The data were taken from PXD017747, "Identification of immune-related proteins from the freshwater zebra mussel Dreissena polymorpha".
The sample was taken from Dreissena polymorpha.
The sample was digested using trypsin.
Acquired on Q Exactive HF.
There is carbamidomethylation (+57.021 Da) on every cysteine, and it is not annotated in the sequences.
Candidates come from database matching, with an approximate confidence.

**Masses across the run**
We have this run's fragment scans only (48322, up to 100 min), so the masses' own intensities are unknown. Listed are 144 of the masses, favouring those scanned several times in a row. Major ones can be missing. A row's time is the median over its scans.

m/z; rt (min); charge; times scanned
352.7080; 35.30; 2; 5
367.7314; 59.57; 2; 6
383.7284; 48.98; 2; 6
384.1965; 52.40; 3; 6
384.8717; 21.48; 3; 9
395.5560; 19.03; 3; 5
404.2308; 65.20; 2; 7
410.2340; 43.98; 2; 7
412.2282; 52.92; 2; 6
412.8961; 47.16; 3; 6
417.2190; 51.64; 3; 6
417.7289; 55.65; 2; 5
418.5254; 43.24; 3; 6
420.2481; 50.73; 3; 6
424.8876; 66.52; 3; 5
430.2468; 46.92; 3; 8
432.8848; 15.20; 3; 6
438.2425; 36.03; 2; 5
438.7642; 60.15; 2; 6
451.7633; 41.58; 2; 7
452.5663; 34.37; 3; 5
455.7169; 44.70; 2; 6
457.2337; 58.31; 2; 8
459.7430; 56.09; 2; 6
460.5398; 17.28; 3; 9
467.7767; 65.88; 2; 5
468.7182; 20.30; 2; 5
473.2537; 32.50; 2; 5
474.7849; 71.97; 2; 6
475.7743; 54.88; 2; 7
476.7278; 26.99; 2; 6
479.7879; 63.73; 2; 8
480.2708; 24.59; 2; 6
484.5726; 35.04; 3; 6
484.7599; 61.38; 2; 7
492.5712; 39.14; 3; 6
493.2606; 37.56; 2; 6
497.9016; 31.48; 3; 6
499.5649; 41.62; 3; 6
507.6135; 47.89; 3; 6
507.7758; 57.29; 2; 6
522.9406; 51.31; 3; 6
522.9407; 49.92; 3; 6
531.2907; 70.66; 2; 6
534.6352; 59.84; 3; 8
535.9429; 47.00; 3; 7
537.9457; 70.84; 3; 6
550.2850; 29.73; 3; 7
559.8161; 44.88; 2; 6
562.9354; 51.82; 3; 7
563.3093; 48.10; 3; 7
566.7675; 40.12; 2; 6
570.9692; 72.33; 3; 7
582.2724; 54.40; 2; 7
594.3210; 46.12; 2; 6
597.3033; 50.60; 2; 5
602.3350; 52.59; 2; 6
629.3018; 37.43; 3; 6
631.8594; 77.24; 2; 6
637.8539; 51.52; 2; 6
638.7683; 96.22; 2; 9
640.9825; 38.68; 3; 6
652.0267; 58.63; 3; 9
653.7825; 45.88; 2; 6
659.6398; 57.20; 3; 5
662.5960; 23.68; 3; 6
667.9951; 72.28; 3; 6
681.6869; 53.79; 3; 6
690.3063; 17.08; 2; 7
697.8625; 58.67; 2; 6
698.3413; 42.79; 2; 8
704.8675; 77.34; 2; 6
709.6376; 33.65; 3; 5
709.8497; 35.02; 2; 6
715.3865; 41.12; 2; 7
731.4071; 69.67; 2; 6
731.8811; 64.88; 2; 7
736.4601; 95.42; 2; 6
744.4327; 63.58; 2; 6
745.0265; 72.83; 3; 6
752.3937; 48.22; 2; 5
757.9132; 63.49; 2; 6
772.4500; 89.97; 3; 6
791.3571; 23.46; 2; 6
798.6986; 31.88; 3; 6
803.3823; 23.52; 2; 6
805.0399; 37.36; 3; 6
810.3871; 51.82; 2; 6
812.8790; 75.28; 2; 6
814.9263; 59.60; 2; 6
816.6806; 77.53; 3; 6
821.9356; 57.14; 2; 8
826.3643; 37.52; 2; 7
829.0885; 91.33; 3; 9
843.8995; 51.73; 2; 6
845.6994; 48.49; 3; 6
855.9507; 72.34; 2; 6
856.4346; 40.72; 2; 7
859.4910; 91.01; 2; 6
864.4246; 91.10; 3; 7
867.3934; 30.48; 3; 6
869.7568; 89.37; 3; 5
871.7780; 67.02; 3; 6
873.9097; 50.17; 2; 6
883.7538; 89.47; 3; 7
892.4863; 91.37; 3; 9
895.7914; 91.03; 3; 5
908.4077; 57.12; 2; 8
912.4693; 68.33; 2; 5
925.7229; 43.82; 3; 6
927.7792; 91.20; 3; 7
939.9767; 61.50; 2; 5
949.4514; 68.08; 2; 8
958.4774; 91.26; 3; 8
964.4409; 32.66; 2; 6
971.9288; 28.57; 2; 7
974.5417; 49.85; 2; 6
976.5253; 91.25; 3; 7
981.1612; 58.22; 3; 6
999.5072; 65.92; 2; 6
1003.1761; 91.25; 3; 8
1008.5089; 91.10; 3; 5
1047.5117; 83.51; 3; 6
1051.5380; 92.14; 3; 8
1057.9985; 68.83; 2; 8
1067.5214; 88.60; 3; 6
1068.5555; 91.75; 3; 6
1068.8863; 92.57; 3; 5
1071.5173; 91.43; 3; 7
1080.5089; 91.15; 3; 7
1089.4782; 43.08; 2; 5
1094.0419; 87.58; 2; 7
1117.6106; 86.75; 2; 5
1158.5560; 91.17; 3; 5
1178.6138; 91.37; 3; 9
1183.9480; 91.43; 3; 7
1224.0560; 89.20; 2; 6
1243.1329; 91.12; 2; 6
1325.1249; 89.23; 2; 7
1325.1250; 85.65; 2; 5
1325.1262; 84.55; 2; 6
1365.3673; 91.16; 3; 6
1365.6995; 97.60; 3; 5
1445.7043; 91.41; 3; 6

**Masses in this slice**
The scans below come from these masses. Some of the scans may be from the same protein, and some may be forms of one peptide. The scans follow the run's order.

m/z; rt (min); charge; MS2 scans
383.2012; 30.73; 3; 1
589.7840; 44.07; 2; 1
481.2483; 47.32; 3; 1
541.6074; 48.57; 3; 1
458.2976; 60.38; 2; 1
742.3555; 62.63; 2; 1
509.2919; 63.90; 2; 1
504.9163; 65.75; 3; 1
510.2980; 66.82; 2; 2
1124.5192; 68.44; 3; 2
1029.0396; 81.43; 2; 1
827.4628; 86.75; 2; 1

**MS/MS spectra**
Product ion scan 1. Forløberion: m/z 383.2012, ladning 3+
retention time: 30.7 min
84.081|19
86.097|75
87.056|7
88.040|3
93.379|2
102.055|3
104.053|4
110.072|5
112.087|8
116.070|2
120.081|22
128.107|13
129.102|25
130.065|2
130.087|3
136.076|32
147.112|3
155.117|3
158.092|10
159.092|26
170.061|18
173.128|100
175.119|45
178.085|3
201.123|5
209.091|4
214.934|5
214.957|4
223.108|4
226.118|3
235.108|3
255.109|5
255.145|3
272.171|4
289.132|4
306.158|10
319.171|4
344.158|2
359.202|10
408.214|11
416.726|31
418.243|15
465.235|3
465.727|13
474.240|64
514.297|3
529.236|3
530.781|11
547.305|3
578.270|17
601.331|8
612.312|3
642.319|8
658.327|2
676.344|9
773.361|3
Potential peptides: {"SIDREQLMR": "confident, 99%"}
Source protein: VWFA domain-containing protein (DPMN_105193, A0A9D4K1N8)
Assigned peaks: 86.10: imm(L/I); 88.04: imm(D); 102.06: imm(E); 104.05: imm(M); 112.09: imm(R-NH3); 158.09: y1-NH3; 173.13: a2; 175.12: y1; 201.12: b2; 289.13: y2-NH3; 306.16: y2; 408.21: y6-NH3(2+); 416.73: y6(2+); 465.24: y7-H2O(2+); 465.73: y7-NH3(2+); 474.24: y7(2+); 529.24: int. DREQ; 530.78: y8(2+); 547.31: y4; 658.33: y5-H2O; 676.34: y5

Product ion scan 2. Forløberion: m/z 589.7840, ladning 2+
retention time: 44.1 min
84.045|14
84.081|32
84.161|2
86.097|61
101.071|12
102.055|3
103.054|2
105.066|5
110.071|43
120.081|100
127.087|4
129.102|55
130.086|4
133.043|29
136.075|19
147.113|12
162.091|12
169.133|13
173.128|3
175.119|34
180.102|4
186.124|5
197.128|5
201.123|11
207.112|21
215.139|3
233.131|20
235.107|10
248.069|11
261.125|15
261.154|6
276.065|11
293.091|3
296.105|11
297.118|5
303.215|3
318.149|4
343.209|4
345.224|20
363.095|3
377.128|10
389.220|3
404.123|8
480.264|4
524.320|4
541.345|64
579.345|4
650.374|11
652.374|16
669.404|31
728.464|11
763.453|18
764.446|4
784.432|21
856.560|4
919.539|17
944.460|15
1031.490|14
Potential peptides: {"FSCDQPVGLR": "confident, 99%"}
Source protein: Probable glutamine--tRNA ligase (DPMN_121065, A0A9D4GSU7)
Assigned peaks: 84.05: imm(Q-NH3); 86.10: imm(L/I); 101.07: imm(Q); 120.08: imm(F); 133.04: imm(C(cam)); 169.13: int. PV-CO; 175.12: y1; 197.13: int. PV; 207.11: a2; 235.11: b2; 248.07: int. SC; 276.07: int. CD; 345.22: y3; 363.10: int. SCD; 377.13: b3-H2O; 404.12: int. CDQ; 524.32: y5-NH3; 541.35: y5; 652.37: y6-NH3; 669.40: y6; 784.43: y7; 944.46: y8; 1031.49: y9

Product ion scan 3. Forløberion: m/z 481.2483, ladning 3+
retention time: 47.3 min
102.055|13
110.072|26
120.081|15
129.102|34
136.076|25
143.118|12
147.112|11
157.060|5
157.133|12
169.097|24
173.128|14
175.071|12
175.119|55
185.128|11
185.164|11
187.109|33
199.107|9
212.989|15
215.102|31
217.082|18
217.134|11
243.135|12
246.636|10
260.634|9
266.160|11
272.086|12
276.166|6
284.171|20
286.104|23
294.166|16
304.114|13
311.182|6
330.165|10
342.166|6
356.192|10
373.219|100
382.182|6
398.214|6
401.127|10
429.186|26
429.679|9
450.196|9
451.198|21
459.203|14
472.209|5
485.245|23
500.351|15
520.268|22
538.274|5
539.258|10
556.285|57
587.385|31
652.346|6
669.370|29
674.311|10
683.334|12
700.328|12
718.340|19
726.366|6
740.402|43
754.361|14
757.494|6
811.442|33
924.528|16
Potential peptides: {"VDSSELAAIASNHK": "confident, 99%"}
Source protein: VWFA domain-containing protein (DPMN_108701, A0A9D4QMB7)
Assigned peaks: 102.06: imm(E); 110.07: imm(H); 129.10: y1-H2O; 147.11: y1; 187.11: a2; 215.10: b2; 266.16: y2-H2O; 284.17: y2; 286.10: int. SSE-H2O; 304.11: int. SSE; 330.17: int. SEL; 398.21: y3; 485.25: y4; 538.27: y5-H2O; 539.26: y5-NH3; 556.29: y5; 652.35: y6-NH3; 669.37: y6; 740.40: y7; 811.44: y8; 924.53: y9

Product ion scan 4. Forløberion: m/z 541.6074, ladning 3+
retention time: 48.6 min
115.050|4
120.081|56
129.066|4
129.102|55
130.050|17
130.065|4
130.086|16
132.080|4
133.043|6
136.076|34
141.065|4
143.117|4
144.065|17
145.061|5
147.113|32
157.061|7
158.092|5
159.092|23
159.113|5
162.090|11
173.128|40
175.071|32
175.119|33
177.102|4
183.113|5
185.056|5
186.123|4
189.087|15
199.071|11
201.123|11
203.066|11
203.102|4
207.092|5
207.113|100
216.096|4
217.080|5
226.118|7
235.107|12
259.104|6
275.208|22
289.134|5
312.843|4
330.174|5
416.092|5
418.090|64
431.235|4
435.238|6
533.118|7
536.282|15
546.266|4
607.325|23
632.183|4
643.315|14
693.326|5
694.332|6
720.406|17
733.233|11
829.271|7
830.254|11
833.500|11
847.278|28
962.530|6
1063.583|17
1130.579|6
Potential peptides: {"DSSGNVTEILATCKK": "confident, 99%"}
Source protein: Probable glutamine--tRNA ligase (DPMN_121065, A0A9D4GSU7)
Assigned peaks: 129.10: y1-H2O; 130.09: y1-NH3; 133.04: imm(C(cam)); 147.11: y1; 175.07: a2; 185.06: b2-H2O; 203.07: b2; 259.10: int. SGN; 275.21: y2; 435.24: y3; 536.28: y4; 607.33: y5; 720.41: y6; 833.50: y7; 962.53: y8; 1063.58: y9

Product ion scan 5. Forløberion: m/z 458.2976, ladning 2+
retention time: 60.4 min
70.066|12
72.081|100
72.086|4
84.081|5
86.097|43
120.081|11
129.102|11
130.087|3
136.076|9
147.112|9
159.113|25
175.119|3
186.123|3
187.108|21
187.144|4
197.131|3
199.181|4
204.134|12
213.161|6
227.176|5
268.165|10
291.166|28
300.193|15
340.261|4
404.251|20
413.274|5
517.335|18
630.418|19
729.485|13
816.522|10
Potential peptides: {"VSVLILSGK": "confident, 99%"}
Source protein: VWFA domain-containing protein (DPMN_105193, A0A9D4K1N8)
Assigned peaks: 72.08: imm(V); 84.08: imm(K-NH3); 86.10: imm(L/I); 129.10: y1-H2O; 130.09: y1-NH3; 147.11: y1; 159.11: a2; 186.12: y2-H2O; 187.11: b2; 199.18: int. LI-CO; 204.13: y2; 213.16: int. VL; 227.18: int. LI; 268.17: b3-H2O; 291.17: y3; 300.19: int. SVL; 340.26: int. LIL; 404.25: y4; 413.27: int. SVLI; 517.34: y5; 630.42: y6; 729.49: y7; 816.52: y8

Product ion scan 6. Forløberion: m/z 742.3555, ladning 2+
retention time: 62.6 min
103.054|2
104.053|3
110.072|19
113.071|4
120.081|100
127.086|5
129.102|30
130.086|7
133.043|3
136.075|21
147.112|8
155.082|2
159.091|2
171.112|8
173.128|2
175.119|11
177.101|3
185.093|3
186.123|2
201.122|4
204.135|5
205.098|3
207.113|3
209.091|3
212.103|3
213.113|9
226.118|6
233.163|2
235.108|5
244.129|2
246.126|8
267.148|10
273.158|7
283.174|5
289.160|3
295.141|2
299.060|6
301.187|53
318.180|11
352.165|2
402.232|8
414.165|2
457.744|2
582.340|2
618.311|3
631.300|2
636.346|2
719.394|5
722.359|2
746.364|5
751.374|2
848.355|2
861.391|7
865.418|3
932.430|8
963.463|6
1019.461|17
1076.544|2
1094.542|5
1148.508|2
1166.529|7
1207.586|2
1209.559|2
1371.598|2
Potential peptides: {"IGFFSADQDTTPGK": "confident, 99%"}
Source protein: Probable glutamine--tRNA ligase (DPMN_121065, A0A9D4GSU7)
Assigned peaks: 120.08: imm(F); 127.09: int. PG-CO; 129.10: y1-H2O; 130.09: y1-NH3; 147.11: y1; 155.08: int. PG; 171.11: b2; 177.10: int. GF-CO; 186.12: y2-H2O; 204.14: y2; 205.10: int. GF; 207.11: int. FS-CO; 235.11: int. FS; 267.15: int. FF-CO; 283.17: y3-H2O; 295.14: int. FF; 301.19: y3; 318.18: b3; 352.17: int. GFF; 402.23: y4; 618.31: y6; 746.36: y7; 861.39: y8; 932.43: y9; 1019.46: y10; 1148.51: y11-H2O; 1166.53: y11

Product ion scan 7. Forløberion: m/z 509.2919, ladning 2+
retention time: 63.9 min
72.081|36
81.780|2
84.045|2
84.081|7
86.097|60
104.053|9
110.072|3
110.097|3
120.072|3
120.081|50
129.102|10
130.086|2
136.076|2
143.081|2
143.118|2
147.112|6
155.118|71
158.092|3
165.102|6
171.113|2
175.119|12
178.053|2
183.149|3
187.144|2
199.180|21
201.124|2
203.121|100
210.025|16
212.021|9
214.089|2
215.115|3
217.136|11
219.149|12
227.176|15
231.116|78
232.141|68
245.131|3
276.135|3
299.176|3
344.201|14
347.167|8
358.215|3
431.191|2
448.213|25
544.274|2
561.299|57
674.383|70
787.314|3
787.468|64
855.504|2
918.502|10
Potential peptides: {"VMILLTDGR": "confident, 99%"}
Source protein: VWFA domain-containing protein (DPMN_108701, A0A9D4QMB7)
Assigned peaks: 72.08: imm(V); 86.10: imm(L/I); 104.05: imm(M); 158.09: y1-NH3; 175.12: y1; 199.18: int. IL-CO; 203.12: a2; 215.12: y2-NH3; 217.14: int. MI-CO; 227.18: int. IL; 231.12: b2; 232.14: y2; 245.13: int. MI; 344.20: b3; 347.17: y3; 358.22: int. MIL; 431.19: y4-NH3; 448.21: y4; 544.27: y5-NH3; 561.30: y5; 674.38: y6; 787.47: y7; 918.50: y8

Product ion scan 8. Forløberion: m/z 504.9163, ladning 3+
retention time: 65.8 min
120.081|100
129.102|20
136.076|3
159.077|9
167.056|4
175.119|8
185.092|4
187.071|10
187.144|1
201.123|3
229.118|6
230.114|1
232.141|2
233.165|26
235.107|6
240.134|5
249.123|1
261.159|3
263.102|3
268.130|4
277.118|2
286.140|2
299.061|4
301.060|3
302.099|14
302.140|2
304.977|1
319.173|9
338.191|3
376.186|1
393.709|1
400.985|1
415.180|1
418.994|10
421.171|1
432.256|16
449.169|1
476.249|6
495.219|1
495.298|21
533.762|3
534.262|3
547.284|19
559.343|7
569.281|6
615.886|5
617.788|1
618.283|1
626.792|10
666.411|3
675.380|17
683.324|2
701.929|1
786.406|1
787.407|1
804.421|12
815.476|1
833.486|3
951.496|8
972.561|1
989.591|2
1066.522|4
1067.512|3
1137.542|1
Potential peptides: {"FLDADFEKDISGR": "confident, 99%"}
Source protein: Nucleoside phosphorylase domain-containing protein (DPMN_077983, A0A9D3YPN7)
Assigned peaks: 120.08: imm(F); 159.08: int. DA-CO; 175.12: y1; 187.07: int. DA; 201.12: int. IS; 229.12: int. LD; 232.14: y2; 233.17: a2; 235.11: int. DF-CO; 249.12: int. FE-CO; 261.16: b2; 263.10: int. DF; 277.12: int. FE; 302.10: int. DAD; 319.17: y3; 338.19: y6(2+); 376.19: b3; 393.71: y7-H2O(2+); 415.18: int. LDAD; 432.26: y4; 449.17: int. DADF; 476.25: y8(2+); 533.76: y9(2+); 534.26: y9(2+) iso1; 547.28: y5; 569.28: y10(2+); 617.79: y11-H2O(2+); 618.28: y11-NH3(2+); 626.79: y11(2+); 675.38: y6; 786.41: y7-H2O; 804.42: y7; 951.50: y8; 1066.52: y9; 1137.54: y10

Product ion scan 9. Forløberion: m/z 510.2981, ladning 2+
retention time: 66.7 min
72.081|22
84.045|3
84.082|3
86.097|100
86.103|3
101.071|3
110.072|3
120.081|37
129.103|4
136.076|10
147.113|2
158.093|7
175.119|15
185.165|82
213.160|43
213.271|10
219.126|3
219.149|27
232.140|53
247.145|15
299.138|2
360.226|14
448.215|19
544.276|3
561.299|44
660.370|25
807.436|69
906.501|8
Potential peptides: {"IVFVLTDGR": "confident, 99%"}
Source protein: VWFA domain-containing protein (DPMN_108701, A0A9D4QMB7)
Assigned peaks: 72.08: imm(V); 86.10: imm(L/I); 120.08: imm(F); 158.09: y1-NH3; 175.12: y1; 185.17: a2; 213.16: b2; 219.15: int. VF-CO; 232.14: y2; 247.15: int. VF; 360.23: b3; 448.22: y4; 544.28: y5-NH3; 561.30: y5; 660.37: y6; 807.44: y7; 906.50: y8

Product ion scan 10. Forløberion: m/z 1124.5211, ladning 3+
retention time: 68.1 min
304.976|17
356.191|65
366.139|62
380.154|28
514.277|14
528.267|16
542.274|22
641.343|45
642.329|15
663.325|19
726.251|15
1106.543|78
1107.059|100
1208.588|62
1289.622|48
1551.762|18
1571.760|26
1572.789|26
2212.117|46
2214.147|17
Potential peptides: no reliable match

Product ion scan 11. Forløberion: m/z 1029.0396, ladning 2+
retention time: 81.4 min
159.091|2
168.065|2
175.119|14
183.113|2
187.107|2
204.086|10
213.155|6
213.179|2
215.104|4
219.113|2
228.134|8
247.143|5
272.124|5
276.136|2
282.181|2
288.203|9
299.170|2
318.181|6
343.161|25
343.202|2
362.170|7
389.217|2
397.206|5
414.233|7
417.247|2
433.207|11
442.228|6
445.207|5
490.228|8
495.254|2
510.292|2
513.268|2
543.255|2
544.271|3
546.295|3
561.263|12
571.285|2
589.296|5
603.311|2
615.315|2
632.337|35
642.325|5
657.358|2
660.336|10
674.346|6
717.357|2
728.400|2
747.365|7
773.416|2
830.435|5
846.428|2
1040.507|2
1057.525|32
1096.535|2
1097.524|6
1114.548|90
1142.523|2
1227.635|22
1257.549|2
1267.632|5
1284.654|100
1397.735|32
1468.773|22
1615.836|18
Potential peptides: {"AGVDVFAIGIGPNVDSQELR": "confident, 99%"}
Source protein: VWFA domain-containing protein (DPMN_108701, A0A9D4QMB7)
Assigned peaks: 175.12: y1; 187.11: int. VD-CO; 215.10: int. VD; 219.11: int. FA; 228.13: b3; 247.14: int. VF; 272.12: int. GVD; 288.20: y2; 318.18: int. VFA; 343.16: b4; 362.17: int. DVF; 389.22: int. FAIG; 414.23: a5; 417.25: y3; 433.21: int. DVFA; 442.23: b5; 571.29: b6-H2O; 589.30: b6; 615.32: y5-NH3; 632.34: y5; 642.33: b7-H2O; 660.34: b7; 747.37: y6; 773.42: b8; 830.44: b9; 846.43: y7; 1040.51: y9-NH3; 1057.53: y9; 1096.54: y10-H2O; 1097.52: y10-NH3; 1114.55: y10; 1227.64: y11; 1267.63: y12-NH3; 1284.65: y12; 1397.74: y13; 1468.77: y14; 1615.84: y15

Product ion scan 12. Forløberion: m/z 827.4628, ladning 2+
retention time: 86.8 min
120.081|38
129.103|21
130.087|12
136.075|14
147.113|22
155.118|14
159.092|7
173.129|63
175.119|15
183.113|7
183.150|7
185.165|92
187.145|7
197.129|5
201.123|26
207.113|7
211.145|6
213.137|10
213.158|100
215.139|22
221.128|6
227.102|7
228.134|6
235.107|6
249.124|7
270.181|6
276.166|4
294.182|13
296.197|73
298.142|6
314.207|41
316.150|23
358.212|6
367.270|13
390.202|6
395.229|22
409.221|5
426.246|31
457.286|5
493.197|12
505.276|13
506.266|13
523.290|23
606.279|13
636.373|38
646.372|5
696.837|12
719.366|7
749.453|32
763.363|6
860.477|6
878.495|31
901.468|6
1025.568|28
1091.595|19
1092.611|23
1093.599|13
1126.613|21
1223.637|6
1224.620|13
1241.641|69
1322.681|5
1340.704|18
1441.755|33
Potential peptides: {"VLTVDTFELLQTFK": "confident, 99%"}
Source protein: VWFA domain-containing protein (DPMN_108701, A0A9D4QMB7)
Assigned peaks: 120.08: imm(F); 129.10: y1-H2O; 130.09: y1-NH3; 147.11: y1; 173.13: int. TV-CO; 183.11: int. TV-H2O; 185.17: a2; 187.15: int. LT-CO; 197.13: int. LT-H2O; 201.12: int. TV; 213.16: b2; 215.14: int. LT; 221.13: int. TF-CO; 249.12: int. TF; 294.18: y2; 296.20: b3-H2O; 298.14: int. TVD-H2O; 314.21: b3; 316.15: int. TVD; 390.20: int. FEL; 395.23: y3; 505.28: y4-H2O; 506.27: y4-NH3; 523.29: y4; 636.37: y5; 749.45: y6; 860.48: y7-H2O; 878.50: y7; 1025.57: y8; 1126.61: y9; 1223.64: y10-H2O; 1224.62: y10-NH3; 1241.64: y10; 1322.68: y11-H2O; 1340.70: y11; 1441.76: y12

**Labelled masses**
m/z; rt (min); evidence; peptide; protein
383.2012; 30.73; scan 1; SIDREQLMR; VWFA domain-containing protein (A0A9D4K1N8)
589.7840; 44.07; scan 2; FSCDQPVGLR; Probable glutamine--tRNA ligase (A0A9D4GSU7)
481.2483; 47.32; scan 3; VDSSELAAIASNHK; VWFA domain-containing protein (A0A9D4QMB7)
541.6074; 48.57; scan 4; DSSGNVTEILATCKK; Probable glutamine--tRNA ligase (A0A9D4GSU7)
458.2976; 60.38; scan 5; VSVLILSGK; VWFA domain-containing protein (A0A9D4K1N8)
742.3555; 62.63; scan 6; IGFFSADQDTTPGK; Probable glutamine--tRNA ligase (A0A9D4GSU7)
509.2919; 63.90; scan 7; VMILLTDGR; VWFA domain-containing protein (A0A9D4QMB7)
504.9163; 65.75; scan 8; FLDADFEKDISGR; Nucleoside phosphorylase domain-containing protein (A0A9D3YPN7)
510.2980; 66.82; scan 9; IVFVLTDGR; VWFA domain-containing protein (A0A9D4QMB7)
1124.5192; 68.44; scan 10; unknown; -
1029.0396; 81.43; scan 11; AGVDVFAIGIGPNVDSQELR; VWFA domain-containing protein (A0A9D4QMB7)
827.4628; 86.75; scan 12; VLTVDTFELLQTFK; VWFA domain-containing protein (A0A9D4QMB7)

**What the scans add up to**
- Scans 1 and 5: 2 peptides of VWFA domain-containing protein (DPMN_105193, A0A9D4K1N8). These scans cover residues 540-548 and 576-584 of its 624 residues.
- Scans 2, 4 and 6: 3 peptides of Probable glutamine--tRNA ligase (DPMN_121065, A0A9D4GSU7). These scans cover residues 637-646, 660-674 and 753-766 of its 782 residues.
- Scans 3, 7, 9, 11 and 12: 5 peptides of VWFA domain-containing protein (DPMN_108701, A0A9D4QMB7). These scans cover residues 131-139, 316-324, 341-360 and 602-629 of its 641 residues.